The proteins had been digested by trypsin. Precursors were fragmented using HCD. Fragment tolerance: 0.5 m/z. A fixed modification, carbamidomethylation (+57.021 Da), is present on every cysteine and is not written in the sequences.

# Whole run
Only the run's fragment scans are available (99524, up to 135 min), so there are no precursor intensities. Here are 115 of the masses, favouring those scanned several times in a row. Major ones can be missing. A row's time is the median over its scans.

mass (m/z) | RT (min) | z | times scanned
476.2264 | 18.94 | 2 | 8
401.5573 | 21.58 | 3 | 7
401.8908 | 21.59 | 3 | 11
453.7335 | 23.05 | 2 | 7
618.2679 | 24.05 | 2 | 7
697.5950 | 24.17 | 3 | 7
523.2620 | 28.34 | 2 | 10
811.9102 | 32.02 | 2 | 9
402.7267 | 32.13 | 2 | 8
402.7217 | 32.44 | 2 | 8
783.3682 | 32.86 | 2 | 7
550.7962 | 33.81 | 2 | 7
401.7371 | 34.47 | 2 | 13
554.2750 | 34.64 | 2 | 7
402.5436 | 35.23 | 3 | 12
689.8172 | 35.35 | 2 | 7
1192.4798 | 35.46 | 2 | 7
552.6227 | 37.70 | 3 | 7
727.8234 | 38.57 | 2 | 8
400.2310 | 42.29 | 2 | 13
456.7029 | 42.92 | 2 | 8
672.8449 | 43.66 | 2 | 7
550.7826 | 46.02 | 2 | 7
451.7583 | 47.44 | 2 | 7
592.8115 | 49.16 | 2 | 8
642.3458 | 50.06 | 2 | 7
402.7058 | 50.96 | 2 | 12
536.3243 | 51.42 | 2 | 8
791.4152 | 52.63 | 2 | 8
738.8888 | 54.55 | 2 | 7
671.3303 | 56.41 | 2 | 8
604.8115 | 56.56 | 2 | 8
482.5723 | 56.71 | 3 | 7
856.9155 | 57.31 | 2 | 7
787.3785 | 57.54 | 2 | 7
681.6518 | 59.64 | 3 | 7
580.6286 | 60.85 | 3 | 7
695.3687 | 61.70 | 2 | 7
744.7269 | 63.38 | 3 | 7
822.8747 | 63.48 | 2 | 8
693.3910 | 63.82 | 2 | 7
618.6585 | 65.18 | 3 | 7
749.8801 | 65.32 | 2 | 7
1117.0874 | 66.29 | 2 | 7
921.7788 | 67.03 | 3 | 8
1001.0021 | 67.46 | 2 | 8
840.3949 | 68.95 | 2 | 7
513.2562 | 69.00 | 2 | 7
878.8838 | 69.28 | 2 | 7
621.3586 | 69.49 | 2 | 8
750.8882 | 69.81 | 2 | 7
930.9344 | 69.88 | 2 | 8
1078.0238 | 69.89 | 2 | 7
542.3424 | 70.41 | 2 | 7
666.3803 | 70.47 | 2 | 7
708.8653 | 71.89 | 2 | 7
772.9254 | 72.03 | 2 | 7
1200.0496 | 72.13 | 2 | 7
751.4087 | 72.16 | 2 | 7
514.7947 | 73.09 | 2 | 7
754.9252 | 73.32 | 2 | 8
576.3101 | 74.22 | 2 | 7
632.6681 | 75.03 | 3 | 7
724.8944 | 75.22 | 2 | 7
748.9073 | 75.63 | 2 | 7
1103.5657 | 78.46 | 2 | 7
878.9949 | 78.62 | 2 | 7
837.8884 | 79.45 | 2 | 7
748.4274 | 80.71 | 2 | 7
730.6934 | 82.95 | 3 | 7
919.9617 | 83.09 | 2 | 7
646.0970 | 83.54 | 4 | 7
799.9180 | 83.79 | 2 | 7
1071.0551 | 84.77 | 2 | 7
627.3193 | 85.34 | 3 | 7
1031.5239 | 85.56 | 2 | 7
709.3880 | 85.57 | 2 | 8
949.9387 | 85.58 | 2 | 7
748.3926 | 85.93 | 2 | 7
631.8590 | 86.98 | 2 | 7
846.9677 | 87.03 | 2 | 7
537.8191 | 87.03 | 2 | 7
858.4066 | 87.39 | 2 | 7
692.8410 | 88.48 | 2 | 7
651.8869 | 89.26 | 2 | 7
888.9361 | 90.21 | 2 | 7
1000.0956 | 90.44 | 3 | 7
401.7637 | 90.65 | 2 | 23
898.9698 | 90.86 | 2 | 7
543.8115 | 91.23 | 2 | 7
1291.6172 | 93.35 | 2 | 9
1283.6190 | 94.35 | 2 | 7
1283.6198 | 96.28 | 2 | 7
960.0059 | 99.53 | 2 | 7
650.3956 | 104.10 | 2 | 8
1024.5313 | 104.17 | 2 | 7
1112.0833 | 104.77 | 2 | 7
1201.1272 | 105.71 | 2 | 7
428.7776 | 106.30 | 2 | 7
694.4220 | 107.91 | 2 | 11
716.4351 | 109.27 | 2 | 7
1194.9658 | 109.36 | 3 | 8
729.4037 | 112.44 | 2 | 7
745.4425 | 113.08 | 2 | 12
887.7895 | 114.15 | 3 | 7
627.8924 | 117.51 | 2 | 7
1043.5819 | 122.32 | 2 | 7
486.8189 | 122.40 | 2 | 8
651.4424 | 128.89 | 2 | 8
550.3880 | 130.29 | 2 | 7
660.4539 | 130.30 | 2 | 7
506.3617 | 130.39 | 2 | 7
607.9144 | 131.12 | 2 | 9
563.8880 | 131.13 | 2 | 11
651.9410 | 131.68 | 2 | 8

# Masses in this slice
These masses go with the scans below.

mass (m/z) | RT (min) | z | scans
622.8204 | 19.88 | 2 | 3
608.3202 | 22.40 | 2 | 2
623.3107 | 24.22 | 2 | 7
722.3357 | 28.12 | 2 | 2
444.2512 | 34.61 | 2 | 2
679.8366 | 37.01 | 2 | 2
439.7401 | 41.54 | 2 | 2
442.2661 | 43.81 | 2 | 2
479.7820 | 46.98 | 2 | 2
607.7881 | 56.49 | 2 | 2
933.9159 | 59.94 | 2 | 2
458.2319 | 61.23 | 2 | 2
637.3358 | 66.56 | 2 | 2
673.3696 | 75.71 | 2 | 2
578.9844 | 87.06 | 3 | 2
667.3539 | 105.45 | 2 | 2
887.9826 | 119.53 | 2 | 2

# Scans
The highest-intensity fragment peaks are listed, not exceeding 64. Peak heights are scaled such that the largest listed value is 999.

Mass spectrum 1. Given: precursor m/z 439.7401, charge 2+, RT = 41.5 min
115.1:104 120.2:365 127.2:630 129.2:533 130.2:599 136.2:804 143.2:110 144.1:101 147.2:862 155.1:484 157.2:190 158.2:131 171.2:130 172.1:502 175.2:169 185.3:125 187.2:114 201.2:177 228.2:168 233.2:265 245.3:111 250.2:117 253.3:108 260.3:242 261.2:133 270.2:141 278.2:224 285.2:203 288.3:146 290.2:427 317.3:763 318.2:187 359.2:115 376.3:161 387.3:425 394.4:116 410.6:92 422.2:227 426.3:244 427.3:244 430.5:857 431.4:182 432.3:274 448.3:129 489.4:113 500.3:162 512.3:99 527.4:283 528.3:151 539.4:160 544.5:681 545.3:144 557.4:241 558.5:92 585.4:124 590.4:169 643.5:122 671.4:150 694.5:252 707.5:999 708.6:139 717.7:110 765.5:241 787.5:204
Fragment annotation:
ion	m/z
y1-H2O	129.2
y1-NH3	130.2
Imm-Y	136.2
y1	147.2
b2-NH3	155.1
b2	172.1
y2	260.3
y3	317.3
y4	430.5
y4 iso1	431.4
y5-NH3	527.4
y5	544.5
y6	707.5
y6 iso1	708.6
Plausible peptides:
- GNYNLGIK, probability 0.99

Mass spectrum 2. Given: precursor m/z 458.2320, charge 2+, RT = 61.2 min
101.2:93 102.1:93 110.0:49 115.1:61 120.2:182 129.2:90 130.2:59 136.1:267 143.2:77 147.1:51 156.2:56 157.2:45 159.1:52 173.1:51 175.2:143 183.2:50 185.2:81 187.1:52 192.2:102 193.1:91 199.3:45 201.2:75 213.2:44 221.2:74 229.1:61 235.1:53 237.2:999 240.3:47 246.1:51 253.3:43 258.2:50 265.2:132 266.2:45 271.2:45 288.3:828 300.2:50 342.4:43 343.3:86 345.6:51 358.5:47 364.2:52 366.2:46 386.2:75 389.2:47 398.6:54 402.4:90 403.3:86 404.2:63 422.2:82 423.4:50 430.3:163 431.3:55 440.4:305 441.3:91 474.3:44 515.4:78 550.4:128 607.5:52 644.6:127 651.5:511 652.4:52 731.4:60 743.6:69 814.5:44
Fragment annotation:
ion	m/z
Imm-F	120.2
Imm-Y	136.1
y1	175.2
a2	237.2
b2	265.2
y2-NH3	271.2
y2	288.3
b3	366.2
y3-NH3	386.2
y3	403.3
y4	550.4
y5	651.5
y5 iso1	652.4
y6	814.5
Plausible peptides:
- TYTFDLR, probability 0.99

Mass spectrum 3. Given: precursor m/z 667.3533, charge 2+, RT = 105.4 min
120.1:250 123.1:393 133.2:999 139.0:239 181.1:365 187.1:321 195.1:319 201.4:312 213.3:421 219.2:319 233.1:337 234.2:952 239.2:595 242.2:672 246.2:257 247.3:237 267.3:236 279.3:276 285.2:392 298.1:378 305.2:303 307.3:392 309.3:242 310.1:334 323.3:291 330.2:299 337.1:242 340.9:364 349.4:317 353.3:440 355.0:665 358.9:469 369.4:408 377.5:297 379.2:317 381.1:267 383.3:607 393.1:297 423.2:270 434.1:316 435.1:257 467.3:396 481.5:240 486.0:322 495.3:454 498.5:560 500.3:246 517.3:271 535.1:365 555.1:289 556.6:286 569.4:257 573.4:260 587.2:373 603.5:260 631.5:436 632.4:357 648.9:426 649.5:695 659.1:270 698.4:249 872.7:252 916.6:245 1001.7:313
Fragment annotation:
ion	m/z
Imm-F	120.1
b2-H2O	195.1
b2	213.3
b4	383.3
b5	498.5
y5-NH3	500.3
y5	517.3
y6	632.4
b10	1001.7
Plausible peptides:
- LVAVDGFDIADAK, probability 0.98

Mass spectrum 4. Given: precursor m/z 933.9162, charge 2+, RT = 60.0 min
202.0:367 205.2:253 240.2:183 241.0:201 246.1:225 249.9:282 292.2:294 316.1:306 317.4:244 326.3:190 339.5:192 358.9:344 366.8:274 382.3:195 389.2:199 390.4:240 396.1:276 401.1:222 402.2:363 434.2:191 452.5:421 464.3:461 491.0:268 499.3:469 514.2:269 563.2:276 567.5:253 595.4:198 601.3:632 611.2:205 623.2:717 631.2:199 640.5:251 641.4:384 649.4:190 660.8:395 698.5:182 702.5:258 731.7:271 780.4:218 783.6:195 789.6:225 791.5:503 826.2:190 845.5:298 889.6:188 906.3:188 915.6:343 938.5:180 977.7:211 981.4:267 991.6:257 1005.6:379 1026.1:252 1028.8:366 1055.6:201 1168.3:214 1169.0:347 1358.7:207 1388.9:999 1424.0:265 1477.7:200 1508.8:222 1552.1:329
Fragment annotation:
ion	m/z
b2	202.0
b3	316.1
y3	389.2
y7	791.5
b7-NH3	845.5
y8	906.3
y9	1005.6
y10	1169.0
y12	1388.9
y13	1552.1
Plausible peptides:
- SNNYGYYVDSSNNTLR, probability 0.99

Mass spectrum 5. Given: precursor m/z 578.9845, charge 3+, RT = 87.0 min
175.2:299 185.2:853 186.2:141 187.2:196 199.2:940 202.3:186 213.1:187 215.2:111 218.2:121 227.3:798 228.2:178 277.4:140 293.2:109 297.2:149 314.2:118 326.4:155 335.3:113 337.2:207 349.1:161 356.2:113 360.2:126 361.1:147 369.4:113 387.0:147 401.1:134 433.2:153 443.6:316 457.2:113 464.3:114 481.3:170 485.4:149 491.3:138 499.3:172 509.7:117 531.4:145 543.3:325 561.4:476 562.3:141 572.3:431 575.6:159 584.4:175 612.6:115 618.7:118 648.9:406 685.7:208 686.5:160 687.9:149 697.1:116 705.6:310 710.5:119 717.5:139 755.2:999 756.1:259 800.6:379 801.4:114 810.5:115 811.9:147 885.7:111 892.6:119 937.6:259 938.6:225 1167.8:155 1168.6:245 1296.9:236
Fragment annotation:
ion	m/z
y1	175.2
a2	199.2
b2	227.3
b3	326.4
y3-H2O	369.4
y7 2+	401.1
y11 3+	433.2
y10-H2O 2+	575.6
y10 2+	584.4
y11 2+	648.9
y6	685.7
y12 2+	705.6
y13 2+	755.2
y7	800.6
y7 iso1	801.4
y8	937.6
y10	1167.8
y11	1296.9
Plausible peptides:
- ILVIEDDHDIANVLR, probability 0.99

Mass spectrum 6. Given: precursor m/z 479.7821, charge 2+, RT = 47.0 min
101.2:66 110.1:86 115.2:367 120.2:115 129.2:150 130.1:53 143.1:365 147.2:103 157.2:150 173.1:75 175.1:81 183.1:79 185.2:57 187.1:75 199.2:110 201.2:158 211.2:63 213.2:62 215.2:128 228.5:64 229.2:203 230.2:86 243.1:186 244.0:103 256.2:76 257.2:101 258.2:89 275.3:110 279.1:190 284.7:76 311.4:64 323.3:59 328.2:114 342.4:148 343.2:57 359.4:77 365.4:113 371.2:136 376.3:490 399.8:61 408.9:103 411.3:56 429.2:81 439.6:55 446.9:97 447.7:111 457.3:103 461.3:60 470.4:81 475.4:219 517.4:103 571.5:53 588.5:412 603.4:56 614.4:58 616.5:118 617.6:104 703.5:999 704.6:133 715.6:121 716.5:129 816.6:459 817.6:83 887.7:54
Fragment annotation:
ion	m/z
a2	115.2
y1-H2O	129.2
b2	143.1
y1	147.2
b3	256.2
y2-H2O	257.2
y2	275.3
y3-NH3	359.4
b4	371.2
y3	376.3
y7-H2O 2+	399.8
y7 2+	408.9
y4	475.4
y5-NH3	571.5
y5	588.5
y6	703.5
y6 iso1	704.6
y7	816.6
y7 iso1	817.6
y8	887.7
Plausible peptides:
- AAIDLVTQK, probability 0.99

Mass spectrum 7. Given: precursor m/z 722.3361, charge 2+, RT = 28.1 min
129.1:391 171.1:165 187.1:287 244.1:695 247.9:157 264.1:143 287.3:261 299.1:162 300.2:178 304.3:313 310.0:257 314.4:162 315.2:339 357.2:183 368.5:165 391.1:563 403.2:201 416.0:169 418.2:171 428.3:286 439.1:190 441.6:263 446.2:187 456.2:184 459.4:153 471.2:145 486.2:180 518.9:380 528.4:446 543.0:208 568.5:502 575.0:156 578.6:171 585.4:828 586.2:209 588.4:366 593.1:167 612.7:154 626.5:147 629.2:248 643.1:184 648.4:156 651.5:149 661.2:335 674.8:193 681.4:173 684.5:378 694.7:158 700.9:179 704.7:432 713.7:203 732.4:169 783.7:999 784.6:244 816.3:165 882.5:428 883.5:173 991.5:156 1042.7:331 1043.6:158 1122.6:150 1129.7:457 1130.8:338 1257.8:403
Fragment annotation:
ion	m/z
b2	187.1
b3	244.1
a4 or y2-NH3	287.3
y2	304.3
b4	315.2
y3	391.1
y4	528.4
y5	585.4
y5 iso1	586.2
b7	661.2
y6	684.5
prec-H2O 2+	713.7
y7	783.7
y7 iso1	784.6
y8	882.5
y8 iso1	883.5
y9	1042.7
y9 iso1	1043.6
b12-H2O	1122.6
y10	1129.7
y10 iso1	1130.8
y12	1257.8
Plausible peptides:
- DAGASCVVVGHSER, probability 0.99

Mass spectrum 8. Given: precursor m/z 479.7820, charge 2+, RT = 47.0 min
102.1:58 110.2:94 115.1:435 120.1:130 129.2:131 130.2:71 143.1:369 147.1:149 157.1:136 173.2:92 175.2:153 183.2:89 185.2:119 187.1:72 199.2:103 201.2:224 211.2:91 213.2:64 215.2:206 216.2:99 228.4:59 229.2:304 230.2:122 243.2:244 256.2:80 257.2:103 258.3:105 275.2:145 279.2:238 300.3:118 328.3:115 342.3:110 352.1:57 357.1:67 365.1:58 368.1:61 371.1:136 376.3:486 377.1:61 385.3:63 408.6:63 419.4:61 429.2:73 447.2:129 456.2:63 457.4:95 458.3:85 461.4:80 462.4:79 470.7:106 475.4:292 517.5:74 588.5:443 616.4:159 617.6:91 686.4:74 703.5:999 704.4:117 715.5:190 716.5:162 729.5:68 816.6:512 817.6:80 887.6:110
Same precursor as scan 6 and at about the same time. Shared peaks include scan 6's y1, y2, y3, y4, y5, y6, y7 and y8.
Fragment annotation:
ion	m/z
a2	115.1
y1-H2O	129.2
b2	143.1
y1	147.1
a3	228.4
y4-H2O 2+	229.2
b3	256.2
y2-H2O	257.2
y2-NH3	258.3
y2	275.2
b4	371.1
y3	376.3
y4-H2O	457.4
prec-H2O 2+	470.7
y4	475.4
y5	588.5
y6-NH3	686.4
y6	703.5
y6 iso1	704.4
y7	816.6
y7 iso1	817.6
y8	887.6
Plausible peptides:
- AAIDLVTQK, probability 0.99

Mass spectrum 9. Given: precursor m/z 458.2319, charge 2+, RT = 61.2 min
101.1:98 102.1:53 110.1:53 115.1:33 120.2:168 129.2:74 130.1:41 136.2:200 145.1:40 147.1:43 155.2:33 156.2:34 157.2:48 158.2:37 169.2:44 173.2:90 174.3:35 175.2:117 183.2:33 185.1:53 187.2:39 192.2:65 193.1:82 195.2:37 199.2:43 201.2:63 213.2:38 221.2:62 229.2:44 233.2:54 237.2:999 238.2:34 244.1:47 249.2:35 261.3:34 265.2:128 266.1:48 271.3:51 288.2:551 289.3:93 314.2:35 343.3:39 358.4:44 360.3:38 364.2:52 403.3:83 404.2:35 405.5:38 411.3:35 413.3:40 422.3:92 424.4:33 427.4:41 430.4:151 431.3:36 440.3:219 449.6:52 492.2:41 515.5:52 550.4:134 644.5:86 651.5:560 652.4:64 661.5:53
Same precursor as scan 2 and at about the same time. Recurring here: scan 2's b2, y1, y2, y3, y4 and y5.
Fragment annotation:
ion	m/z
Imm-F	120.2
Imm-Y	136.2
y1	175.2
a2	237.2
b2	265.2
y2-NH3	271.3
y2	288.2
y3	403.3
y4	550.4
y5	651.5
y5 iso1	652.4
Plausible peptides:
- TYTFDLR, probability 0.99

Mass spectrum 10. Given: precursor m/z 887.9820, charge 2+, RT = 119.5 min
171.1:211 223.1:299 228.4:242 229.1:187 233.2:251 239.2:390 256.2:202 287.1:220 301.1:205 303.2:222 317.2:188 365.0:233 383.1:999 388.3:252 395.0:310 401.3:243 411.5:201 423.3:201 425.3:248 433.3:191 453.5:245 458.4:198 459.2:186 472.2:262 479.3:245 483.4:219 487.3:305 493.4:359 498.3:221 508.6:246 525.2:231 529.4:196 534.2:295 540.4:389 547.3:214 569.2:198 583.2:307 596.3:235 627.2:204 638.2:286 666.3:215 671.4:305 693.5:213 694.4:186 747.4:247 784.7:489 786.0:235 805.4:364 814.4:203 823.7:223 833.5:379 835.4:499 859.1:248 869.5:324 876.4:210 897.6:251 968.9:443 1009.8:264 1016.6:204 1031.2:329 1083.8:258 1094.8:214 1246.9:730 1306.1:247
Fragment annotation:
ion	m/z
b2	229.1
y3	317.2
b4-NH3	383.1
y4	388.3
y5	487.3
b5	529.4
y6-H2O	540.4
y7	671.4
y8	784.7
y9	897.6
y10	968.9
y11	1083.8
y12	1246.9
Plausible peptides:
- LDNGEYDAIILAVAGLK, probability 0.99

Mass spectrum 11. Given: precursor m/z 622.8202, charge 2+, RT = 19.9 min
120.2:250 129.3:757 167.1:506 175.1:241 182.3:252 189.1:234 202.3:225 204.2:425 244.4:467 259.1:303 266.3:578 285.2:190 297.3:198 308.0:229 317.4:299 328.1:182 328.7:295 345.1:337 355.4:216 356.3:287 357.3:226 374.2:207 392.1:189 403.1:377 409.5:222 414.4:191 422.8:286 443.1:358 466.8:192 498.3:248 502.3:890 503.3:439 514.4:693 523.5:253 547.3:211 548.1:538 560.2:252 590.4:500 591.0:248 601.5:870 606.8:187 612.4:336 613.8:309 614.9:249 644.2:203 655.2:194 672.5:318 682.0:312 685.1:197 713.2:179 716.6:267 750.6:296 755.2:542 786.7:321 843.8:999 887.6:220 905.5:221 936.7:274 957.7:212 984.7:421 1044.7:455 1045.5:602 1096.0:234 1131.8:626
Fragment annotation:
ion	m/z
y3-H2O	356.3
y4	502.3
y5	601.5
prec-H2O 2+	613.8
y6	672.5
y7	786.7
y9	957.7
y10	1044.7
y11	1131.8
Plausible peptides:
- LSSNGNAVQAQR, probability 0.99

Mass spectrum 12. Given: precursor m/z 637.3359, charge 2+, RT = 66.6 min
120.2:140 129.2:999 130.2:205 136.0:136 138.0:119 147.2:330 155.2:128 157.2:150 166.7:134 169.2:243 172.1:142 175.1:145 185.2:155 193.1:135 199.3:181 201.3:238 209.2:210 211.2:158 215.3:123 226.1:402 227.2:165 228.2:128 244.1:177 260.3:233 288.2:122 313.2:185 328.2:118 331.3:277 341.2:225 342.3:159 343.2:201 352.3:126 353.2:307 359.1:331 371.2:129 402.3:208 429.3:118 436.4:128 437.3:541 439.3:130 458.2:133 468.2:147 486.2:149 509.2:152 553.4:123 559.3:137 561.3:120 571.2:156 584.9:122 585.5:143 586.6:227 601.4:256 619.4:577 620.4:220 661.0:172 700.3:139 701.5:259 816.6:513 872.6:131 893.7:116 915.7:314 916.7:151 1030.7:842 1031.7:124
Fragment annotation:
ion	m/z
y1-H2O	129.2
y1	147.2
b2-H2O	226.1
b2	244.1
y2	260.3
y3 or a3	331.3
b3-H2O	341.2
b3	359.1
y4	402.3
b4	458.2
y6	586.6
y7	701.5
y8	816.6
b8	872.6
y9	915.7
y9 iso1	916.7
y10	1030.7
y10 iso1	1031.7
Plausible peptides:
- DKDVDDALAALK, probability 0.99

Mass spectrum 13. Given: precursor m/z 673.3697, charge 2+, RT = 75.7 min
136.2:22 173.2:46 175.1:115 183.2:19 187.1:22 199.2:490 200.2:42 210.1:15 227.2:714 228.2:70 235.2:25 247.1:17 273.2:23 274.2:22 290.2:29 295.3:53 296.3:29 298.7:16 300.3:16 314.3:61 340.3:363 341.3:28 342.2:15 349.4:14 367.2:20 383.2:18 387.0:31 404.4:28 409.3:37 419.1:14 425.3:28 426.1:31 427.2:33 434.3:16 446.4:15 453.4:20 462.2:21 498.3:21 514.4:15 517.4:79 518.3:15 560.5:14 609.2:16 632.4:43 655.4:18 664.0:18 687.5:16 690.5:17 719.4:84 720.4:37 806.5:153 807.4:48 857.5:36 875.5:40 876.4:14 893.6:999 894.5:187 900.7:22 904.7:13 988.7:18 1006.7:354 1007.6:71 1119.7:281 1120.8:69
Fragment annotation:
ion	m/z
y1	175.1
a2	199.2
b2	227.2
y2-NH3	273.2
y2	290.2
b3	340.3
y3	404.4
b4	453.4
y4	517.4
y4 iso1	518.3
y5	632.4
y6	719.4
y6 iso1	720.4
y7	806.5
y7 iso1	807.4
y8-H2O	875.5
y8	893.6
y8 iso1	894.5
y9	1006.7
y9 iso1	1007.6
y10	1119.7
y10 iso1	1120.8
Plausible peptides:
- LLLISSSDLNDR, probability 0.99

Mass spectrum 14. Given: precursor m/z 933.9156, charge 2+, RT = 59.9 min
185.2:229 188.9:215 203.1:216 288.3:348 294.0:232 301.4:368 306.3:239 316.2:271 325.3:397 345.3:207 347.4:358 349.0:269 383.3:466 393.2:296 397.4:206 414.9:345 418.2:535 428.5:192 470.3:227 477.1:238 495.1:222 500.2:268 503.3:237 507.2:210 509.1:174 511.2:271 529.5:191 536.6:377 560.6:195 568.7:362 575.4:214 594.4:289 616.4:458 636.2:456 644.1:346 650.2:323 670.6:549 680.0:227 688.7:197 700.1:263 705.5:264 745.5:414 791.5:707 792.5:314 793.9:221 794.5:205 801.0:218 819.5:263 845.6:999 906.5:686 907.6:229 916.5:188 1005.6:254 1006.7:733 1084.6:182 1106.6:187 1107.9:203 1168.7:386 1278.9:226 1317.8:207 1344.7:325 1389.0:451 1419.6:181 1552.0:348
The same precursor as scan 4 and at about the same time. Shared peaks include scan 4's b3, y7, y8, y9, y10, y12 and y13.
Fragment annotation:
ion	m/z
b2-NH3	185.2
y2 or a3	288.3
b3	316.2
y4 or y9 2+	503.3
y7	791.5
y7 iso1	792.5
b7-NH3	845.6
y8	906.5
y8 iso1	907.6
y9	1005.6
y10	1168.7
y12	1389.0
y13	1552.0
Plausible peptides:
- SNNYGYYVDSSNNTLR, probability 0.99

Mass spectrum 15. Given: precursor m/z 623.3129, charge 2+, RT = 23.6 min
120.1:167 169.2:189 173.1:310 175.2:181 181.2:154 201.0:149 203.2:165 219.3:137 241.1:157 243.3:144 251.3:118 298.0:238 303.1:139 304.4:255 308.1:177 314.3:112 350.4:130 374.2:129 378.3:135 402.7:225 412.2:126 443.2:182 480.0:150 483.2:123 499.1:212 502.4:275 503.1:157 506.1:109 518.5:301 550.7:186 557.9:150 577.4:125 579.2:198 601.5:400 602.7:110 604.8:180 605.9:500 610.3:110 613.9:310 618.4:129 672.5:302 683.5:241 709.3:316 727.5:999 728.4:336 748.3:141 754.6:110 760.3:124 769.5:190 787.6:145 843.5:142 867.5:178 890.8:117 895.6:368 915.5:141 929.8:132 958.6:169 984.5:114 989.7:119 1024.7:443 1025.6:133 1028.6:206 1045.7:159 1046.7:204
Compared with scan 11, this peptide measures about 0.99 Da heavier. Recurring here: scan 11's y4, y5 and y6.
Fragment annotation:
ion	m/z
a2	173.1
y1	175.2
b2	201.0
y2	303.1
y3	374.2
b5-NH3	443.2
y9 2+	480.0
y4	502.4
y5	601.5
prec-H2O 2+	613.9
y6	672.5
y7-NH3	769.5
y8	843.5
y9	958.6
y10	1045.7
Plausible peptides:
- LSSN(deam)GNAVQAQR, probability 0.95

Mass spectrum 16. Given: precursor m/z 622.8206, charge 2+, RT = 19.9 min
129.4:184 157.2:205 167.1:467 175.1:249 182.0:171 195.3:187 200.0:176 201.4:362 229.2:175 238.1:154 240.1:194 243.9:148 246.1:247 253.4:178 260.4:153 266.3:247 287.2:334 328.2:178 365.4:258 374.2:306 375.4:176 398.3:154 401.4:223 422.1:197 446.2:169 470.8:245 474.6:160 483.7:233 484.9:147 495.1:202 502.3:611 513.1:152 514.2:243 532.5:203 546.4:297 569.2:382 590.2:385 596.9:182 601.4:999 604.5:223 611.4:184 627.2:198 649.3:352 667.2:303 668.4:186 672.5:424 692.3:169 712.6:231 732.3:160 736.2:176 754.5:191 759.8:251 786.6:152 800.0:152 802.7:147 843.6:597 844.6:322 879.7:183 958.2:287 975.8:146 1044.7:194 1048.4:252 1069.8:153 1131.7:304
Same precursor as scan 11 and at about the same time. The peaks in common include that scan's y4, y5, y6, y7, y10 and y11.
Fragment annotation:
ion	m/z
y1-H2O	157.2
y1	175.1
b2	201.4
a3	260.4
y3	374.2
y4	502.3
y5	601.4
y6	672.5
y7	786.6
y8	843.6
y8 iso1	844.6
y10	1044.7
y11	1131.7
Plausible peptides:
- LSSNGNAVQAQR, probability 0.99

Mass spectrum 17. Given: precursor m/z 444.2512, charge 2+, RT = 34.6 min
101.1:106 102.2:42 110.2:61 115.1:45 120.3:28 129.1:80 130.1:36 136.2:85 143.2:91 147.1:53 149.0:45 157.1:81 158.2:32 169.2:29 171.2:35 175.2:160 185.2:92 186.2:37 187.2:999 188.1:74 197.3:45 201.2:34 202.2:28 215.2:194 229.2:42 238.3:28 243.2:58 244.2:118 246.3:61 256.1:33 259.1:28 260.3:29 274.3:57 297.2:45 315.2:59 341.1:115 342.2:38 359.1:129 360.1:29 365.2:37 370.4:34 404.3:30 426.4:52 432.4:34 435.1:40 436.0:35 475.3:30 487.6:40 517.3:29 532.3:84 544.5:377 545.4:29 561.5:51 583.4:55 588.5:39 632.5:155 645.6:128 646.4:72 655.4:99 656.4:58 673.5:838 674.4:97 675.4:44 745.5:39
Fragment annotation:
ion	m/z
y1-H2O	157.1
y1	175.2
a2	187.2
b2-H2O	197.3
b2	215.2
y2-NH3	229.2
y4 2+	244.2
y2	246.3
y3	359.1
y3 iso1	360.1
y5	544.5
y5 iso1	545.4
y6-H2O	655.4
y6	673.5
y6 iso1	674.4
Plausible peptides:
- TLEGQLAR, probability 0.99

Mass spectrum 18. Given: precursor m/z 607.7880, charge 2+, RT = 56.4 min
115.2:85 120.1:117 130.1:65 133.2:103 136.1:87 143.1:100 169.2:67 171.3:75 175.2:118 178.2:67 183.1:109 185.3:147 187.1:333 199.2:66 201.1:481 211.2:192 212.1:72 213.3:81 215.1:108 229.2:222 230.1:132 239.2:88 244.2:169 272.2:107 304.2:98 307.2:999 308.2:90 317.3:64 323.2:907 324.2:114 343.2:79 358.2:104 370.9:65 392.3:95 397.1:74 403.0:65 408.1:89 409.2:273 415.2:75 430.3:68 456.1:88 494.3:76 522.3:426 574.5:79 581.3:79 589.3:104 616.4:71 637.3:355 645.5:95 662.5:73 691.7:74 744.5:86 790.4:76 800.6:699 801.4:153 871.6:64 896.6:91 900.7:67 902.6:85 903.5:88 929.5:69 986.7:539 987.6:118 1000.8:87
Fragment annotation:
ion	m/z
Imm-Y	136.1
y1	175.2
a2	201.1
b2-H2O	211.2
b2	229.2
b4-H2O	397.1
y3	409.2
b4	415.2
y4	522.3
y5	637.3
y6	800.6
y6 iso1	801.4
y7	929.5
y8	986.7
y8 iso1	987.6
Plausible peptides:
- EVGEYDIAYR, probability 0.99

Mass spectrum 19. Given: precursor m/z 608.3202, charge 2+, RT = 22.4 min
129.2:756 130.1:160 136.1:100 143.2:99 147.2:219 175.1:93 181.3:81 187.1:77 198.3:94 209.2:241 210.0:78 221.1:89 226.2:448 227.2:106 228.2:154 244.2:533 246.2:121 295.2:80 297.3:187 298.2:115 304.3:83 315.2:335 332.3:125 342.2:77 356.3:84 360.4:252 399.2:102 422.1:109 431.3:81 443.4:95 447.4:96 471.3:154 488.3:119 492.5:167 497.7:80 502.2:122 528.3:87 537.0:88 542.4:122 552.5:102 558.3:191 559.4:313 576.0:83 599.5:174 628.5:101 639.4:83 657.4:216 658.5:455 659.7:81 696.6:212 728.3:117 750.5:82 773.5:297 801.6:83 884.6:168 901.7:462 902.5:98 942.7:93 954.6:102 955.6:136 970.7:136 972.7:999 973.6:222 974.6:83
Fragment annotation:
ion	m/z
y1-H2O	129.2
y1	147.2
b2-H2O	226.2
b2	244.2
y2	246.2
b3-H2O	297.3
b3	315.2
y3-H2O	342.2
y3	360.4
b4	443.4
y4-NH3	471.3
y4	488.3
b5	558.3
y5	559.4
prec-H2O 2+	599.5
b6-H2O	639.4
b6	657.4
y6	658.5
y7	773.5
y8	901.7
y8 iso1	902.5
y9-H2O	954.6
y9-NH3	955.6
b9	970.7
y9	972.7
y9 iso1	973.6
Plausible peptides:
- DKAQDVAQNVK, probability 0.99

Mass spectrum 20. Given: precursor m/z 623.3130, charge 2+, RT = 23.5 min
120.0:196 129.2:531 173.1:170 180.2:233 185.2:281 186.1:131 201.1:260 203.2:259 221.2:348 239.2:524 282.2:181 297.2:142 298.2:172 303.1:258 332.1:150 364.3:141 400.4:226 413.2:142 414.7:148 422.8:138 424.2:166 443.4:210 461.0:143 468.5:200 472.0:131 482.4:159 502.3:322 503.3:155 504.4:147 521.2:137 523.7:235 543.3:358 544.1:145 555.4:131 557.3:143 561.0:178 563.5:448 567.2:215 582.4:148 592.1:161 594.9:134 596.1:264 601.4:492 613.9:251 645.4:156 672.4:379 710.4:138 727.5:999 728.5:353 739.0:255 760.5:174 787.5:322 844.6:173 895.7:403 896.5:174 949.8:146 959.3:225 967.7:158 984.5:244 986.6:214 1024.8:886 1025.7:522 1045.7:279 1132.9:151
The same precursor as scan 15 and at about the same time. A modification may sit on another residue here, which would move the fragments between the two sites. Shared peaks include scan 15's b2, y2, y4, y5 and y6.
Fragment annotation:
ion	m/z
a2	173.1
b2	201.1
y2	303.1
y8 2+	422.8
y4	502.3
b6-NH3	557.3
y5	601.4
b7	645.4
y6	672.4
y7	787.5
y8	844.6
Plausible peptides:
- LSSNGN(deam)AVQAQR, probability 0.90
- LSSN(deam)GNAVQAQR, probability 0.05
Localization is not certain.

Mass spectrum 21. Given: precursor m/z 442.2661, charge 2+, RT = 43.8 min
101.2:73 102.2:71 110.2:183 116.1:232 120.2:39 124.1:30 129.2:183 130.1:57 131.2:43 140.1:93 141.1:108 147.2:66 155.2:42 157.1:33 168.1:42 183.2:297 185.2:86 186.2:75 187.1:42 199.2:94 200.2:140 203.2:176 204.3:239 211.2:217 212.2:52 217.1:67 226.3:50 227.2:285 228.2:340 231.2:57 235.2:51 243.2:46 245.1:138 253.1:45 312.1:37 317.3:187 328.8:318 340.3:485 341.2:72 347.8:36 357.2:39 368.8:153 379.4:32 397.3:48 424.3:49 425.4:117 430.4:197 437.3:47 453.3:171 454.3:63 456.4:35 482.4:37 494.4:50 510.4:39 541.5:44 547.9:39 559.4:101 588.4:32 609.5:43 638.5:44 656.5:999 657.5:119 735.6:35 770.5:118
Fragment annotation:
ion	m/z
y1-H2O	129.2
y1	147.2
a2	200.2
y2	204.3
b2-NH3	211.2
b2	228.2
y3	317.3
y6 2+	328.8
y4	430.4
b4-NH3	437.3
b4	454.3
y5-H2O	541.5
y5	559.4
y6-H2O	638.5
y6	656.5
y6 iso1	657.5
y7	770.5
Plausible peptides:
- INPELIGK, probability 0.99

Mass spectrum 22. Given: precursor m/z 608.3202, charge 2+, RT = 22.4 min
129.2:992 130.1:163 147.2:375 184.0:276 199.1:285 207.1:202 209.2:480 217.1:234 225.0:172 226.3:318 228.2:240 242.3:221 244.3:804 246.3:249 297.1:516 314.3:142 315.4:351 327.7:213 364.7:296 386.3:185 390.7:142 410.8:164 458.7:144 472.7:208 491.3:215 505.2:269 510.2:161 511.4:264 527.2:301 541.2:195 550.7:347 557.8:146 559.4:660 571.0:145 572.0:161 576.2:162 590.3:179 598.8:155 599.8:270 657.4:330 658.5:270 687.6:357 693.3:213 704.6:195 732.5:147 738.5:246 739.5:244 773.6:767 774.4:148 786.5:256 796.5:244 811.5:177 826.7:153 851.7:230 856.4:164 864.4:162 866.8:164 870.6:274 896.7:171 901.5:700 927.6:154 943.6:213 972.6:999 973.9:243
The same precursor as scan 19 and at about the same time. The peaks in common include that scan's b3, b6, y1, y2, y5, y7, y8 and y9.
Fragment annotation:
ion	m/z
y1-H2O	129.2
y1	147.2
b2-H2O	226.3
y2-H2O	228.2
b2	244.3
y2	246.3
b3-H2O	297.1
b3	315.4
y5	559.4
b6	657.4
y7	773.6
y7 iso1	774.4
b8	856.4
y8	901.5
y9	972.6
Plausible peptides:
- DKAQDVAQNVK, probability 0.99

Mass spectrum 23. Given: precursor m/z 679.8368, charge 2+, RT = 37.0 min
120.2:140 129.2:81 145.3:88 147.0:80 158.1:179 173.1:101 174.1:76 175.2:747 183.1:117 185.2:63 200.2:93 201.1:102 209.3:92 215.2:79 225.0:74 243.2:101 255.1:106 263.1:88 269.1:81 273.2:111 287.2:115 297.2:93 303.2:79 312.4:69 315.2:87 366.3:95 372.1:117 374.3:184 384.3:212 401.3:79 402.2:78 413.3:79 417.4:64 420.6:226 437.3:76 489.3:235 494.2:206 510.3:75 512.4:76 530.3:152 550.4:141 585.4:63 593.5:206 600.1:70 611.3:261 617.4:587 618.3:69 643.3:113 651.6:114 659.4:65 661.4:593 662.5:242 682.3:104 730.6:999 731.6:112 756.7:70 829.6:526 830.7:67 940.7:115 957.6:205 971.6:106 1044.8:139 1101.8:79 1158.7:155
Fragment annotation:
ion	m/z
y1-NH3	158.1
a2	173.1
y1	175.2
b2-H2O	183.1
b2	201.1
a4	287.2
b4-H2O	297.2
y2	303.2
b4	315.2
y3	374.3
b5-H2O	384.3
y4	489.3
b6-H2O	512.4
b6	530.3
b7-H2O	611.3
y5	617.4
y5 iso1	618.3
y6	730.6
y6 iso1	731.6
y7	829.6
y7 iso1	830.7
y8	957.6
y9	1044.8
y10	1101.8
y11	1158.7
Plausible peptides:
- EAGGSQVLQDAQR, probability 0.99

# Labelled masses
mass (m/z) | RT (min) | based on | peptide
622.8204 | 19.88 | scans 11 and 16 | LSSNGNAVQAQR
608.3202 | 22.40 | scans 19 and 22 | DKAQDVAQNVK
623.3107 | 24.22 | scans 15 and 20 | LSSN(deam)GNAVQAQR
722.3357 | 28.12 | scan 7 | DAGASCVVVGHSER
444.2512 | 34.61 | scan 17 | TLEGQLAR
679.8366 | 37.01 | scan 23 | EAGGSQVLQDAQR
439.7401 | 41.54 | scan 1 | GNYNLGIK
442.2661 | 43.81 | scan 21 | INPELIGK
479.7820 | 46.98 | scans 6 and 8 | AAIDLVTQK
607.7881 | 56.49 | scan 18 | EVGEYDIAYR
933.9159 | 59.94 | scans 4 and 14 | SNNYGYYVDSSNNTLR
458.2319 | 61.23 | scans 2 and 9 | TYTFDLR
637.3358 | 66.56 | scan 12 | DKDVDDALAALK
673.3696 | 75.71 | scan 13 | LLLISSSDLNDR
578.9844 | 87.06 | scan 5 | ILVIEDDHDIANVLR
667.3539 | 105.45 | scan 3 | LVAVDGFDIADAK
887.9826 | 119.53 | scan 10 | LDNGEYDAIILAVAGLK